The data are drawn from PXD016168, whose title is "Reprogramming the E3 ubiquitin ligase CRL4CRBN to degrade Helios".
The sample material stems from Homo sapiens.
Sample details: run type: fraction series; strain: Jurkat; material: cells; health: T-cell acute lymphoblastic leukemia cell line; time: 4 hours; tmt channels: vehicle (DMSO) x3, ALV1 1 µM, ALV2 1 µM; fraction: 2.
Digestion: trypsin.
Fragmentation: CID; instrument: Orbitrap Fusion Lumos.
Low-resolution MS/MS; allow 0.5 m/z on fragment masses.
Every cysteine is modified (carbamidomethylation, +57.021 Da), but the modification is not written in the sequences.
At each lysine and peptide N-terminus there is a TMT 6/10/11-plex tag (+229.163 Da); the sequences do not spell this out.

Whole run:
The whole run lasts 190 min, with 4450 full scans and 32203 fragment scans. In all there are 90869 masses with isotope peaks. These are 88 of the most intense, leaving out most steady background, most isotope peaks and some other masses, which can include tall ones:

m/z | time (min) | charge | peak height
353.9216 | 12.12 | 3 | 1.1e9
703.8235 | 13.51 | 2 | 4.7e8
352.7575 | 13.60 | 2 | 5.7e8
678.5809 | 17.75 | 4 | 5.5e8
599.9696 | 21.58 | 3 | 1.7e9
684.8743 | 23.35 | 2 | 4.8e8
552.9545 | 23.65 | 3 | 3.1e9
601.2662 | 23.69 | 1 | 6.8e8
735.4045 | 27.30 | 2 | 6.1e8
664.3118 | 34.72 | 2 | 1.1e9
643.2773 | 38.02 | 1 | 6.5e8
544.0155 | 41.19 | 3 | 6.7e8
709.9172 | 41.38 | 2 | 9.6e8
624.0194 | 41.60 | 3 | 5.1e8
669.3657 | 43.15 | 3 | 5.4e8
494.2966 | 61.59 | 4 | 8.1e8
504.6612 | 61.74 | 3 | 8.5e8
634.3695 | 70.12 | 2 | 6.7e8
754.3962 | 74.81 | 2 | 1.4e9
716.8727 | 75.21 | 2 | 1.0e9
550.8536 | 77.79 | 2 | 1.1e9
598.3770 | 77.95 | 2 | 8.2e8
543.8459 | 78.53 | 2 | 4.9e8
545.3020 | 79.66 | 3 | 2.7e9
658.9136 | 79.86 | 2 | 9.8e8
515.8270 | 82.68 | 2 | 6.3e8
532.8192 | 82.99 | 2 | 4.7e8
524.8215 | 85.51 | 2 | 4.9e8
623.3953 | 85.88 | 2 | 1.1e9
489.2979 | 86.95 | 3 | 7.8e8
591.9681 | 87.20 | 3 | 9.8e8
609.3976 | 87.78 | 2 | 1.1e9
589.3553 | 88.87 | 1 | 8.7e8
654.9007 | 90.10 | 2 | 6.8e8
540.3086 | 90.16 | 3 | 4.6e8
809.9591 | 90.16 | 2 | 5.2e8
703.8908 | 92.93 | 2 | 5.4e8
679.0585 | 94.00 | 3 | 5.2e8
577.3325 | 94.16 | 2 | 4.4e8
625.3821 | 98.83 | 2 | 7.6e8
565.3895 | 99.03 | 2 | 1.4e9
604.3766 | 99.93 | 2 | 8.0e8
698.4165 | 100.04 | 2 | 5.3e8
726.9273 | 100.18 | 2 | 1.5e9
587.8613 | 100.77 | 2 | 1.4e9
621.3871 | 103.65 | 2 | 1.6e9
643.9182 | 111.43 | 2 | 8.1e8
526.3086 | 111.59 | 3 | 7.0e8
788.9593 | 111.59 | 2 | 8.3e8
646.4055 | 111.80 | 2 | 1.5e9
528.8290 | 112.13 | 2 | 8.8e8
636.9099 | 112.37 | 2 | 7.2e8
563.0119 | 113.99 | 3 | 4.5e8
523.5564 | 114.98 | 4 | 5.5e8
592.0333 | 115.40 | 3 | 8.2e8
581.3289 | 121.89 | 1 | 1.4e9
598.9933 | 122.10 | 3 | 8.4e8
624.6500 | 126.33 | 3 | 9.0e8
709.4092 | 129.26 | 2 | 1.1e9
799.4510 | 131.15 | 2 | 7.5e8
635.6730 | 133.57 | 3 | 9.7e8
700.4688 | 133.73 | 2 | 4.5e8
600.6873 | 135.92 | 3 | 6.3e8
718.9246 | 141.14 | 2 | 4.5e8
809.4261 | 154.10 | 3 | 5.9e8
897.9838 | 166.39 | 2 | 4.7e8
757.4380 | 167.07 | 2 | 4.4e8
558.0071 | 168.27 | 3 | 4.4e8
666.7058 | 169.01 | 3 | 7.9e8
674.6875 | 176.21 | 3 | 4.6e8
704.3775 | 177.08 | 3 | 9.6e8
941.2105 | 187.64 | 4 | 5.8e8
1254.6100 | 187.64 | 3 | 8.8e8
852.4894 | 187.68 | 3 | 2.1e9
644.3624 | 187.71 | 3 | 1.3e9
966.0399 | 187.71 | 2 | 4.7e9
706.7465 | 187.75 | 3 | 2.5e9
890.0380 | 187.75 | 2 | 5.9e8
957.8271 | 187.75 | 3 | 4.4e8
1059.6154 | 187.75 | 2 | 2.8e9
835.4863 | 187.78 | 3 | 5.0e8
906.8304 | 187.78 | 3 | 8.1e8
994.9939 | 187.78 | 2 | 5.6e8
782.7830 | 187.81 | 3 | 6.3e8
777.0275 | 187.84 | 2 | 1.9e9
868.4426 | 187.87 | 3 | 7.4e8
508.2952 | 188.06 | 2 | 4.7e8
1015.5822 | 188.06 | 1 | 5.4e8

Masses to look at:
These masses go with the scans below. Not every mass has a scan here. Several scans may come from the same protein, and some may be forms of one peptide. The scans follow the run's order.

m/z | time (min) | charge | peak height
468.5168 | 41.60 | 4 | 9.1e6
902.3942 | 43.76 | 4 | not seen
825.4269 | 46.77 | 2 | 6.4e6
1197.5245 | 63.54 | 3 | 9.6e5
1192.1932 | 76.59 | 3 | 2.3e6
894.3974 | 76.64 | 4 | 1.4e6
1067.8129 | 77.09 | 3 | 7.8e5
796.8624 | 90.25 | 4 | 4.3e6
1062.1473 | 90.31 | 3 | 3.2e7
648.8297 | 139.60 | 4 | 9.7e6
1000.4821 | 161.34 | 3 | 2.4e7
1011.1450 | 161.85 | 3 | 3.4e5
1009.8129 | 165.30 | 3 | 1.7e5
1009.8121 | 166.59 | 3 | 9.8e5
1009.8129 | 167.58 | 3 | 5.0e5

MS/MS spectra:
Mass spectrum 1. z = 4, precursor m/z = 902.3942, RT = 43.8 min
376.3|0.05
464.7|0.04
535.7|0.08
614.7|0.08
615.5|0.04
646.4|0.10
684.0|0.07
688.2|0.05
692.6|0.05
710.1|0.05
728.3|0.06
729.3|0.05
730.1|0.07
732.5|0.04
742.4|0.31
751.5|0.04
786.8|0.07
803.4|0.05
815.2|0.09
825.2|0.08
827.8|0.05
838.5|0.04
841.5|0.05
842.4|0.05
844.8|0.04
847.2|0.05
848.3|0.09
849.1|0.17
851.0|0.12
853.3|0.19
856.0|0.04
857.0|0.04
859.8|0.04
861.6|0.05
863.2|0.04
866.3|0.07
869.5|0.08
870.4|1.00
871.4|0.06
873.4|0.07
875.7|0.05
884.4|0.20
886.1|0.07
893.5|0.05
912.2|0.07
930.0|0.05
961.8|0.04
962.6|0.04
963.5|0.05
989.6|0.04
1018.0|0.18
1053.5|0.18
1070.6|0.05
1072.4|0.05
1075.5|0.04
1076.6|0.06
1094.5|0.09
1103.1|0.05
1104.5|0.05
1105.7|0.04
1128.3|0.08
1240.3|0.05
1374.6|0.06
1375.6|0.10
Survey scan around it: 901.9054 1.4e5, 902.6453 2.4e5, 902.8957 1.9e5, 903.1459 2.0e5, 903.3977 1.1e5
Peptide: TDEAPQGAAASSSVAGAVGM(+15.99)TTSGESESDDSEM(+15.99)GR
Reliability: fairly high, 90%
Ions assigned:
b14-H2O++: 742.4
b6-H2O: 853.3
y21++ or b9-NH3: 1053.5
y20++: 1018.0
b17++: 851.0
b4: 646.4
b16++: 815.2
b9++: 535.7
y10: 1128.3
y7: 825.2
y8: 912.2
y22++: 1103.1
y6: 710.1
b9: 1070.6
y19++: 989.6

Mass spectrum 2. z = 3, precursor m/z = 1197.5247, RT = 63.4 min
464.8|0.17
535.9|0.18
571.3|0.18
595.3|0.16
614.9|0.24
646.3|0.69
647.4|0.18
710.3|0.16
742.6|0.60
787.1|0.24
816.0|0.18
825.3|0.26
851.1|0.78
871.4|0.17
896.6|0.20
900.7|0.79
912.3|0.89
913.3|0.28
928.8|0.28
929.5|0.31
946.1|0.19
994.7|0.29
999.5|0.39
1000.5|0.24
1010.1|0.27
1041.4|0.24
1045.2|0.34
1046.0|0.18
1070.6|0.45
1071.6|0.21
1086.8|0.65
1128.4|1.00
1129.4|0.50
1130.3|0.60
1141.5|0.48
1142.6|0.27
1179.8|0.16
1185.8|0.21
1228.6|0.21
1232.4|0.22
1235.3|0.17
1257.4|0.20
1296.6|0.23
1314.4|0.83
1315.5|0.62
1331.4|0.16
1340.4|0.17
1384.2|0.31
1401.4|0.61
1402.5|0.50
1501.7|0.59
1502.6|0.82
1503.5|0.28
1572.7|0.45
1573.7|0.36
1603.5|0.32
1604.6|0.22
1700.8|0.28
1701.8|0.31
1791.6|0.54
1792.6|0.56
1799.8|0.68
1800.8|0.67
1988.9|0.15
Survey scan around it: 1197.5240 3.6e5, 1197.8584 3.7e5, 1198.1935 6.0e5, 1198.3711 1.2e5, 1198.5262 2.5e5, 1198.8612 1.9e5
Compared with scan 1, this peptide measures about 16.00 Da lighter. Shared peaks include that scan's b4, b9, b9++, b17++, y6, y7, y8 and y10. Moved by the same mass, divided by the ion's charge: scan 1's y20++ to 1010.1.
Peptide: TDEAPQGAAASSSVAGAVGMTTSGESESDDSEM(+15.99)GR
Reliability: high, 99%
Ions assigned:
y10: 1128.4
y8: 912.3
y12: 1314.4
y14: 1502.6
b18++: 900.7
b17++: 851.1
b4: 646.3
b18: 1799.8
b18 isotope: 1800.8
y13: 1401.4
b14: 1501.7
y17 isotope: 1792.6
y17: 1791.6
y13 isotope: 1402.5
y10 isotope: 1129.4
b10: 1141.5
b9: 1070.6
b15: 1572.7
b8: 999.5
b15 isotope: 1573.7
b21++ or y21++: 1045.2
y15: 1603.5
b17 isotope: 1701.8
b19++: 929.5
b20++: 994.7
y14 isotope: 1503.5
y8 isotope: 913.3
b17: 1700.8
b10 isotope: 1142.6
y20++: 1010.1
y7: 825.3
y9: 1041.4
b8 isotope: 1000.5
b11++: 614.9
y27++: 1296.6
y15 isotope: 1604.6
b25++: 1232.4
b9 isotope: 1071.6
b11: 1228.6
y11: 1257.4
y17++: 896.6
y18++: 946.1
b4 isotope: 647.4
b10++: 571.3
b9++: 535.9
b7++: 464.8
b6: 871.4
b27++: 1340.4
y6: 710.3
y5: 595.3

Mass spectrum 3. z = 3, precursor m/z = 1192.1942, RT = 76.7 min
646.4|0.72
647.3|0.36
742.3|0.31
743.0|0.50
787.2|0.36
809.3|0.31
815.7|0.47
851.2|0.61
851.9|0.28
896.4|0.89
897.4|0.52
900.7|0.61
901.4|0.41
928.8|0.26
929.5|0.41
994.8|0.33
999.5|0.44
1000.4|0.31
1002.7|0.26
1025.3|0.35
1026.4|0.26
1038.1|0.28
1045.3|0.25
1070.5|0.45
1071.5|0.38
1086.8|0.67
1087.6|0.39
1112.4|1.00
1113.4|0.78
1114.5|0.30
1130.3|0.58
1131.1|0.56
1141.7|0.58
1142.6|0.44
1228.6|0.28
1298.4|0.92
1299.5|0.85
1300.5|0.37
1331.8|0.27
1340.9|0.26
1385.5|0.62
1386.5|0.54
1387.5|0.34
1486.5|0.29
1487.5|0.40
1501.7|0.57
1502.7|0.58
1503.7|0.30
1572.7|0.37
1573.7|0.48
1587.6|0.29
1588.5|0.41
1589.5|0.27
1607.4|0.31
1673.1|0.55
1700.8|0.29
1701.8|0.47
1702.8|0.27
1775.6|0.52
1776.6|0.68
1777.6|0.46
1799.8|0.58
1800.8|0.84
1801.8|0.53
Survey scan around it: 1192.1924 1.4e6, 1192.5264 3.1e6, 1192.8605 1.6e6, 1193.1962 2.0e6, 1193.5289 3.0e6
Relative to scan 2, the neutral mass is about 15.99 Da lighter. Shared peaks include that scan's b11, b14, b15, b17++, b18, b18++, b19++ and b20++. Shifted by that mass: that scan's y7 to 809.3, y8 to 896.4, y9 to 1025.3, y10 to 1112.4, y12 to 1298.4.
Peptide: TDEAPQGAAASSSVAGAVGMTTSGESESDDSEMGR
Reliability: high, 99%
Ions assigned:
y10: 1112.4
y12: 1298.4
y8: 896.4
y12 isotope: 1299.5
y10 isotope: 1113.4
b4: 646.4
y17 isotope: 1776.6
y22++ or b22-H2O++: 1086.8
y13: 1385.5
b18++: 900.7
b17++: 851.2
b10: 1141.7
b14 isotope: 1502.7
y23++ or b23-H2O++: 1130.3
b18: 1799.8
b14: 1501.7
y13 isotope: 1386.5
y8 isotope: 897.4
y17: 1775.6
b9: 1070.5
b8: 999.5
b10 isotope: 1142.6
b19++: 929.5
b9 isotope: 1071.5
b15: 1572.7
b4 isotope: 647.3
y9: 1025.3
b20++: 994.8
y7: 809.3
b8 isotope: 1000.4
y14: 1486.5
y15: 1587.6
b17 or b34++: 1700.8
b11: 1228.6
y9 isotope: 1026.4
b21++: 1045.3

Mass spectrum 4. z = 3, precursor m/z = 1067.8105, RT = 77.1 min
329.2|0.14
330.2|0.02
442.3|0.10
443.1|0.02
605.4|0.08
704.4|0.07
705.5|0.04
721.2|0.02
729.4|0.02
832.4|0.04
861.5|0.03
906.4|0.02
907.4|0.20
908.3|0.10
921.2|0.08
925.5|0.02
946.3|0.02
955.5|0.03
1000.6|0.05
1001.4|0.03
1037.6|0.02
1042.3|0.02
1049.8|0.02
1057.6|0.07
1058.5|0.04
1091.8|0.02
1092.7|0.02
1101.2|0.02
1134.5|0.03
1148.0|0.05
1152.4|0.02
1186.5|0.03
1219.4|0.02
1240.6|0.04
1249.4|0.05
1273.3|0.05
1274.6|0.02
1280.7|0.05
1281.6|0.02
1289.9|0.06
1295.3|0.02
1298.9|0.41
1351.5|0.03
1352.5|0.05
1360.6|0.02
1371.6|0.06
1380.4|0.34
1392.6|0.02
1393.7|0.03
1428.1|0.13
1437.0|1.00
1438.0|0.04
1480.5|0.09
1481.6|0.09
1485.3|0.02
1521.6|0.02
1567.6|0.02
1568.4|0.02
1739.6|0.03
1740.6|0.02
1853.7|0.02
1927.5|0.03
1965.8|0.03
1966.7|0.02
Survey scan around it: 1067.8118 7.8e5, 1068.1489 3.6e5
Peptide: TCETGEPM(+15.99)EAESGDTSSEGPAQVYLPGR isolated at M+1
Reliability: low, 45%
Ions assigned:
b25++: 1437.0
b23++: 1298.9
b24++: 1380.4
b6: 907.4
y3: 329.2
b25-H2O++ or b25-NH3++: 1428.1
b6 isotope: 908.3
y4: 442.3
b11: 1480.5
b11 isotope: 1481.6
y5: 605.4
b15++: 921.2
y6: 704.4
y10: 1057.6
b9: 1280.7
y9: 1000.6
y22++: 1148.0
y10 isotope: 1058.5
y7: 832.4
y6 isotope: 705.5
y9 isotope: 1001.4
b14: 1739.6
b10: 1351.5
y11: 1186.5
b16-H2O++: 955.5
y13: 1360.6
b19++: 1101.2
b4: 721.2
b12: 1567.6
y4 isotope: 443.1
b14 isotope: 1740.6
b12 isotope: 1568.4
b9 isotope: 1281.6

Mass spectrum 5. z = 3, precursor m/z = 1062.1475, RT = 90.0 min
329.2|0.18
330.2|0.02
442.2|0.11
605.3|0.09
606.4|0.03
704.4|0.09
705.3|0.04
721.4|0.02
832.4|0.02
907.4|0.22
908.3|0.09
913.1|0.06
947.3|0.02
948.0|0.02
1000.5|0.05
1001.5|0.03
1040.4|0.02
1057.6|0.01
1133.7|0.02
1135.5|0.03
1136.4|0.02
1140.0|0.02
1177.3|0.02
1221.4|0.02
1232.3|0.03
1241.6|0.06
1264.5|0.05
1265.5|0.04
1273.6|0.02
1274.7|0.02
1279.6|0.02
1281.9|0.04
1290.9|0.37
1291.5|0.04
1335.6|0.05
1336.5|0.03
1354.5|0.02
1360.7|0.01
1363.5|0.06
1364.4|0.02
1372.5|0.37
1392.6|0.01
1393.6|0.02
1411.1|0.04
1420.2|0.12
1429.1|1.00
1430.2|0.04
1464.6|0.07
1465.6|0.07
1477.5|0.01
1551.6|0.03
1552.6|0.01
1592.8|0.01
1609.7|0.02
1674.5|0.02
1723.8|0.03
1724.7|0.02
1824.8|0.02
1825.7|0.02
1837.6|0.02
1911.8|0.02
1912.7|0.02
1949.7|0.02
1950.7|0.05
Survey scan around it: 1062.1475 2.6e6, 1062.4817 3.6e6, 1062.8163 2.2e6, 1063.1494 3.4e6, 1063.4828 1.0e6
Peptide: TCETGEPMEAESGDTSSEGPAQVYLPGR
Reliability: high, 99%
Ions assigned:
b25++: 1429.1
b23++: 1290.9
b24++: 1372.5
b6: 907.4
y3: 329.2
y4: 442.2
y6: 704.4
y5: 605.3
b6 isotope: 908.3
b11: 1464.6
b11 isotope: 1465.6
b15++: 913.1
b9: 1264.5
y9: 1000.5
b10: 1335.6
y6 isotope: 705.3
b9 isotope: 1265.5
b14: 1723.8
y9 isotope: 1001.5
b8: 1135.5
b10 isotope: 1336.5
b12: 1551.6
y5 isotope: 606.4
y7: 832.4
y12: 1273.6
b16: 1911.8
b16 isotope: 1912.7
y12 isotope: 1274.7
b15 isotope: 1825.7
b14 isotope: 1724.7
b8 isotope: 1136.4
b15: 1824.8
y10: 1057.6
y13: 1360.7
b12 isotope: 1552.6

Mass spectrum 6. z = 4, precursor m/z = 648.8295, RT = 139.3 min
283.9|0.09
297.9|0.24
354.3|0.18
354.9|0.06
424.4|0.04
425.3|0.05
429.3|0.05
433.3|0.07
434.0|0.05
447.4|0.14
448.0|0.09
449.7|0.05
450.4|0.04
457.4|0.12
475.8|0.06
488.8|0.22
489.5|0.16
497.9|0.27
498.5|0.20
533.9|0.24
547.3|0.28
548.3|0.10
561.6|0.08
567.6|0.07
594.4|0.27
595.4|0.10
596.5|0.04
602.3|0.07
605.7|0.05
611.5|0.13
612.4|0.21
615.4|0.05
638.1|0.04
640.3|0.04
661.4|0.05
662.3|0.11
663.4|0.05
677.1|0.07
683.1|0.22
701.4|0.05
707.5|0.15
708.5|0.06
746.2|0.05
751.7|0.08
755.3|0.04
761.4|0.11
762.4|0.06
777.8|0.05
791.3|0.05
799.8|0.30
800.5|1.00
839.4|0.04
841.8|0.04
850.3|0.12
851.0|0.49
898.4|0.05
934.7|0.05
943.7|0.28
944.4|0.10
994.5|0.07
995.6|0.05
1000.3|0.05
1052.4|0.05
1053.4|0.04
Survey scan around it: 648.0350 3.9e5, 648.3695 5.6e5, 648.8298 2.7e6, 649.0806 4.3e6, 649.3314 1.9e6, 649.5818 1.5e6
Peptide: NIHLWTPTDGGSWHVDQRPF
Reliability: high, 99%
Ions assigned:
y14++: 799.8
y16++: 943.7
y4: 547.3
b3: 594.4
b6++: 497.9
y14+++ or y8-H2O++: 533.9
b3++: 297.9
b10++ or b16+++: 683.1
b4++: 354.3
b4: 707.5
b5++: 447.4
b14+++: 611.5
y15++: 850.3
b2: 457.4
y6: 761.4
y5: 662.3
y4 isotope: 548.3
b3 isotope: 595.4
b6: 994.5
y6 isotope: 762.4
b4 isotope: 708.5
y5 isotope: 663.4
b6 isotope: 995.6
y7: 898.4
y7++: 449.7

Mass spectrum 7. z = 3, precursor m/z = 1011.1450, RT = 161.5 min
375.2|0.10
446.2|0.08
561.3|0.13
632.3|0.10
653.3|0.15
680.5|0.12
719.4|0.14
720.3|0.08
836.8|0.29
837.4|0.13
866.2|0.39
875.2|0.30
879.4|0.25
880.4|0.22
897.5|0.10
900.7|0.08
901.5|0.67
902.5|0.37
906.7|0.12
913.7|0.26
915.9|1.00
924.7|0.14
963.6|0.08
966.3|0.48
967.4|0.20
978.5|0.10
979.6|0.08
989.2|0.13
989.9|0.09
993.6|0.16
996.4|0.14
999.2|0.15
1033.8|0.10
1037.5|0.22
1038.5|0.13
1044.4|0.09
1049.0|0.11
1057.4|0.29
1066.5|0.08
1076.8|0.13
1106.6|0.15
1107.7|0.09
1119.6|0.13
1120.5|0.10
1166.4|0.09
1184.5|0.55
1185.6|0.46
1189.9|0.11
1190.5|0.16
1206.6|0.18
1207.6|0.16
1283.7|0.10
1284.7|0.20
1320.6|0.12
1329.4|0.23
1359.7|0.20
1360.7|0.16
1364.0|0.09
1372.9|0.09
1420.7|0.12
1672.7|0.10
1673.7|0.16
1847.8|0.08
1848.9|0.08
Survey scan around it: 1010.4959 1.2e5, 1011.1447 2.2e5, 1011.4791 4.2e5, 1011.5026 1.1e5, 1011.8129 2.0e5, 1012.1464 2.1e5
Peptide: SVEDLQW(+31.99)SPTENTVFASCSADASIR
Reliability: fairly high, 90%
Ions assigned:
b6: 901.5
y11: 1184.5
y9: 966.3
y11 isotope: 1185.6
b13-H2O++: 866.2
b6 isotope: 902.5
b13++: 875.2
y17++: 913.7
y8: 879.4
b22++: 1329.4
y10: 1037.5
y9 isotope: 967.4
b21-H2O++: 1284.7
b8: 1206.6
b8 isotope: 1207.6
y7: 719.4
b14++: 924.7
b7: 1119.6
y10 isotope: 1038.5
b15-H2O++: 989.2
y5: 561.3
y12: 1283.7
b7 isotope: 1120.5
y3: 375.2
b16++: 1033.8
y6: 632.3
b23++: 1372.9
y11-H2O: 1166.4
b14 isotope: 1848.9
y7 isotope: 720.3
b14: 1847.8
y4: 446.2

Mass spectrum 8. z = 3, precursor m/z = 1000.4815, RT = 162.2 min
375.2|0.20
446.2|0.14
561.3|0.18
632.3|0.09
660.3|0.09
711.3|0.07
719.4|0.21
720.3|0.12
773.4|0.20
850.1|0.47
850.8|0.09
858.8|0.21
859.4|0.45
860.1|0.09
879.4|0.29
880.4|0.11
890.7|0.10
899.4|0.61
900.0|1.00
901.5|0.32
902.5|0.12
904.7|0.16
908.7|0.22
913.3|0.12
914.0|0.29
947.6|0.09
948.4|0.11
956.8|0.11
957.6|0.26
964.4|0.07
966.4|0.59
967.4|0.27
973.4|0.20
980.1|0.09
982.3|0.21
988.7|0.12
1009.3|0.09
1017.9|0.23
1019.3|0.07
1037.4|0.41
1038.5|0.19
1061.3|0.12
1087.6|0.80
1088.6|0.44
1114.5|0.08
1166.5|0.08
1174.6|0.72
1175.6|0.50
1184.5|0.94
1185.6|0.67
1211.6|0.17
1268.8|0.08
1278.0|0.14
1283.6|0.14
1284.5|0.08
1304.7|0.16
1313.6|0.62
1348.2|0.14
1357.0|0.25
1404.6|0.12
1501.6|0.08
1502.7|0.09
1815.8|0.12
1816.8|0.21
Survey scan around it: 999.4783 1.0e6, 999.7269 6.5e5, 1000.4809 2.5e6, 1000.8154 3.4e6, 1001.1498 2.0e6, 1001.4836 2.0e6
Against scan 7, this peptide measures about 31.99 Da lighter. Shared peaks include scan 7's y6, y7, y8, y9, y10, y11, y12 and y17++. Moved by the same mass, divided by the ion's charge: scan 7's b7 to 1087.6, b8 to 1174.6, b13++ to 859.4, b14 to 1815.8, b14++ to 908.7.
Peptide: SVEDLQWSPTENTVFASCSADASIR
Reliability: high, 99%
Ions assigned:
y11: 1184.5
b7: 1087.6
b8: 1174.6
y11 isotope: 1185.6
b22++: 1313.6
b14-H2O++: 899.4
y9: 966.4
b8 isotope: 1175.6
b13-H2O++: 850.1
b13++: 859.4
b7 isotope: 1088.6
y10: 1037.4
b6: 901.5
y8: 879.4
y9 isotope: 967.4
b23++: 1357.0
b16++: 1017.9
b14++: 908.7
b15++: 982.3
y7: 719.4
b5: 773.4
y3: 375.2
y10 isotope: 1038.5
y5: 561.3
y4: 446.2
b21++: 1278.0
y12: 1283.6
b14: 1815.8
b6 isotope: 902.5
y17++: 913.3
y7 isotope: 720.3
b17++: 1061.3
y8 isotope: 880.4
y18++: 956.8
b11 isotope: 1502.7
b4: 660.3
y6: 632.3
b11: 1501.6
y12 isotope: 1284.5
b21-H2O++: 1268.8
y20++: 1114.5
y11-H2O: 1166.5

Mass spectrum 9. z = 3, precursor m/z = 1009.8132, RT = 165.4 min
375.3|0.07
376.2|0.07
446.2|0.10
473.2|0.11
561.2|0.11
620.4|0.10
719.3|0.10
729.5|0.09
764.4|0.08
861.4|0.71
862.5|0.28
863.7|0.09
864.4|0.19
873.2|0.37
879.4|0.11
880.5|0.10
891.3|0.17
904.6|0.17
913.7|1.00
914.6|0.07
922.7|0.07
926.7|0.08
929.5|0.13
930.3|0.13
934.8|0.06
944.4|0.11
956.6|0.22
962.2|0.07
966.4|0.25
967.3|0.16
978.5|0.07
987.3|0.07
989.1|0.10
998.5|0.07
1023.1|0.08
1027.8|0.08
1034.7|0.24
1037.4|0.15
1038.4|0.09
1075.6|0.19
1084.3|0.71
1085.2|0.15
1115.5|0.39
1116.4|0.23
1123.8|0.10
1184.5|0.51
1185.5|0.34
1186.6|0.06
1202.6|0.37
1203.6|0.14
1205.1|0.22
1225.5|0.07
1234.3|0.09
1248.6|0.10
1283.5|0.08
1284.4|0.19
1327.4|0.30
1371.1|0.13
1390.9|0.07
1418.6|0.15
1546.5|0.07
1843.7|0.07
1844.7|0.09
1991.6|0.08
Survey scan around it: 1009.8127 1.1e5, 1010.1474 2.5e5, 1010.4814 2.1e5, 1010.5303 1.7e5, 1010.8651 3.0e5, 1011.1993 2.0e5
Compared with scan 8, the neutral mass is about 28.00 Da heavier. Recurring here: scan 8's y4, y5, y7, y8, y9, y10, y11 and y17++. Moved by the same mass, divided by the ion's charge: that scan's b6 to 929.5, b7 to 1115.5, b8 to 1202.6, b13++ to 873.2, b14 to 1843.7.
Peptide: S(+27.99)VEDLQWSPTENTVFASCSADASIR
Reliability: medium, 80%
Ions assigned:
y17++: 913.7
y11: 1184.5
b7: 1115.5
b8: 1202.6
b13++: 873.2
y11 isotope: 1185.5
b22++: 1327.4
y9: 966.4
b7 isotope: 1116.4
y9 isotope: 967.3
b24-H2O++ or b24-NH3++: 1418.6
y10: 1037.4
b8 isotope: 1203.6
b23++: 1371.1
b6: 929.5
y5: 561.2
y8: 879.4
y7: 719.3
y4: 446.2
y10 isotope: 1038.4
b14 isotope: 1844.7
b20++: 1234.3
b14: 1843.7
y3: 375.3
b14++: 922.7

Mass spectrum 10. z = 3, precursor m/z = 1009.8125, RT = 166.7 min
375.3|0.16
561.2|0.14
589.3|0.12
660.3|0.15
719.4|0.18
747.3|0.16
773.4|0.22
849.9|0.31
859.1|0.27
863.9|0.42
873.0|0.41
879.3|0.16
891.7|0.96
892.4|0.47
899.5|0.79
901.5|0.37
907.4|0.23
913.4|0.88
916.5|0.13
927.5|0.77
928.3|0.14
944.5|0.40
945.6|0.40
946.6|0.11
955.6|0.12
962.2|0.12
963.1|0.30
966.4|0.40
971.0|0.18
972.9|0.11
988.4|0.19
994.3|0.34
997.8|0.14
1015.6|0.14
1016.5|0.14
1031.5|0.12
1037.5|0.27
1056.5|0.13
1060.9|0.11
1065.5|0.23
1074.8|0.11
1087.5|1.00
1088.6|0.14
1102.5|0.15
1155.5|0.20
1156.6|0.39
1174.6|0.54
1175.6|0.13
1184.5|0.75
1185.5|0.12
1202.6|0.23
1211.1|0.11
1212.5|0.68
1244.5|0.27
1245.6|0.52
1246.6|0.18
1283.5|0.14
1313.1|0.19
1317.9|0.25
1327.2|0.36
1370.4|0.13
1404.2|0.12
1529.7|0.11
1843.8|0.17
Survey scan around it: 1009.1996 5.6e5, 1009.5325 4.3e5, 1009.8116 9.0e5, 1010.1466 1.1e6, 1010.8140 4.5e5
Peptide: SVEDLQWS(+27.99)PTENTVFASCSADASIR
Reliability: low, 45%
Could also be: SVEDLQWSPT(+27.99)ENTVFASCSADASIR, very low, 30%; SVEDLQWSPTENT(+27.99)VFASCSADASIR, very low, 15%
Ions assigned, assuming the first:
b7: 1087.5
y17++: 913.4
y11: 1184.5
a8: 1174.6
b13-H2O++: 863.9
b13++: 873.0
y9: 966.4
b6: 901.5
b22++: 1327.2
y10: 1037.5
b8: 1202.6
b5: 773.4
y7: 719.4
y18++: 971.0
b14: 1843.8
y3: 375.3
y8: 879.3
b4: 660.3
b7 isotope: 1088.6
y12: 1283.5
y5: 561.2
b16++: 1031.5
b11: 1529.7

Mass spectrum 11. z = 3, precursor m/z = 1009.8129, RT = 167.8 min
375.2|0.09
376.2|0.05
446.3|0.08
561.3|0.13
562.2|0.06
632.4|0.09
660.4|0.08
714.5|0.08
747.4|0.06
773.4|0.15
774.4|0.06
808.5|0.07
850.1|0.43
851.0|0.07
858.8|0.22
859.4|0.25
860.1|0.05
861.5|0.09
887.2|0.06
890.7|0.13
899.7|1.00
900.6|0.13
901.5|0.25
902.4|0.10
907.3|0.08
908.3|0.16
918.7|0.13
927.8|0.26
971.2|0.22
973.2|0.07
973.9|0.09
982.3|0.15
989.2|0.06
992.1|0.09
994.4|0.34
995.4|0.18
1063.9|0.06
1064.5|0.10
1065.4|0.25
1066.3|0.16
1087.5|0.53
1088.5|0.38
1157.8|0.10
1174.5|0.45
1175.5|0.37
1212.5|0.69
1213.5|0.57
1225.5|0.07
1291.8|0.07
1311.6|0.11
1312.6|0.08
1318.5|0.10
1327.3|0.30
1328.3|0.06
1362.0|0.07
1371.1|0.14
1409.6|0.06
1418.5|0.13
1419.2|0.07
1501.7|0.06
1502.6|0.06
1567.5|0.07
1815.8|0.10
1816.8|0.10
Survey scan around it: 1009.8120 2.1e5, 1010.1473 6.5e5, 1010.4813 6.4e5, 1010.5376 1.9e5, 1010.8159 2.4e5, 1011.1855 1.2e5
Relative to scan 8, the neutral mass is about 27.99 Da heavier. Recurring here: scan 8's b13++, b14, b14++, b15++, y3, y4, y5 and y6. Shifted by that mass, divided by the ion's charge: that scan's b21++ to 1291.8, b22++ to 1327.3, b23++ to 1371.1, y7 to 747.4, y8 to 907.3.
Peptide: SVEDLQWSPTENTVFASCS(+27.99)ADASIR
Reliability: fairly high, 85%
Ions assigned:
b14-H2O++: 899.7
y11: 1212.5
y11 isotope: 1213.5
b7: 1087.5
b8: 1174.5
b13-H2O++: 850.1
b7 isotope: 1088.5
b8 isotope: 1175.5
y9: 994.4
b22++: 1327.3
y17++: 927.8
b6: 901.5
y10: 1065.4
b13++: 859.4
y18++: 971.2
y9 isotope: 995.4
y10 isotope: 1066.3
b14++: 908.3
b5: 773.4
b15++: 982.3
b23++: 1371.1
y5: 561.3
y12: 1311.6
b14 isotope: 1816.8
y19++: 1064.5
b6 isotope: 902.4
b14: 1815.8
y3: 375.2
y6: 632.4
y4: 446.3
b4: 660.4
y8: 907.3
y12 isotope: 1312.6
b15-H2O++: 973.2
b12++: 808.5
b21++: 1291.8
y7: 747.4
b11 isotope: 1502.6
b5 isotope: 774.4
y5 isotope: 562.2
b11: 1501.7

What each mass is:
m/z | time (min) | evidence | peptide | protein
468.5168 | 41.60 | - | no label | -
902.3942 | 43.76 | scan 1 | TDEAPQGAAASSSVAGAVGM(+15.99)TTSGESESDDSEM(+15.99)GR | a variant or close relative of TRIP12
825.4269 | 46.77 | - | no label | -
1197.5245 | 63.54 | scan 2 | TDEAPQGAAASSSVAGAVGMTTSGESESDDSEM(+15.99)GR | a variant or close relative of TRIP12
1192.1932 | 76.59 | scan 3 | TDEAPQGAAASSSVAGAVGMTTSGESESDDSEMGR | a variant or close relative of TRIP12
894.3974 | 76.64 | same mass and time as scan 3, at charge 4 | TDEAPQGAAASSSVAGAVGMTTSGESESDDSEMGR | a variant or close relative of TRIP12
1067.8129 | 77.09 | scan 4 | TCETGEPM(+15.99)EAESGDTSSEGPAQVYLPGR isolated at M+1 (only a guess) | GRWD1, if the peptide is right
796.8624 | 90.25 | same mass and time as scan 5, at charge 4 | TCETGEPMEAESGDTSSEGPAQVYLPGR | GRWD1
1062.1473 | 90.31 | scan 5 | TCETGEPMEAESGDTSSEGPAQVYLPGR | GRWD1
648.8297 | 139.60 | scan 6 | NIHLWTPTDGGSWHVDQRPF | GRWD1
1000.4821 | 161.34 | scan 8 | SVEDLQWSPTENTVFASCSADASIR | GRWD1
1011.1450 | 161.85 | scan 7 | SVEDLQW(+31.99)SPTENTVFASCSADASIR | GRWD1
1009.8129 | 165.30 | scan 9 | S(+27.99)VEDLQWSPTENTVFASCSADASIR (uncertain) | GRWD1, if the peptide is right
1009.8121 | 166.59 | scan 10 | SVEDLQWS(+27.99)PTENTVFASCSADASIR (site uncertain) | GRWD1
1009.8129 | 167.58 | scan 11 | SVEDLQWSPTENTVFASCS(+27.99)ADASIR | GRWD1

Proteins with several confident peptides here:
- Scans 5, 6, 7, 8, 10 and 11: 3 peptides of Glutamate-rich WD repeat-containing protein 1 (GRWD1, Q9BQ67). These scans cover residues 10-37, 238-257 and 263-287 of its 446 residues. Scans 4 and 9 may belong here too.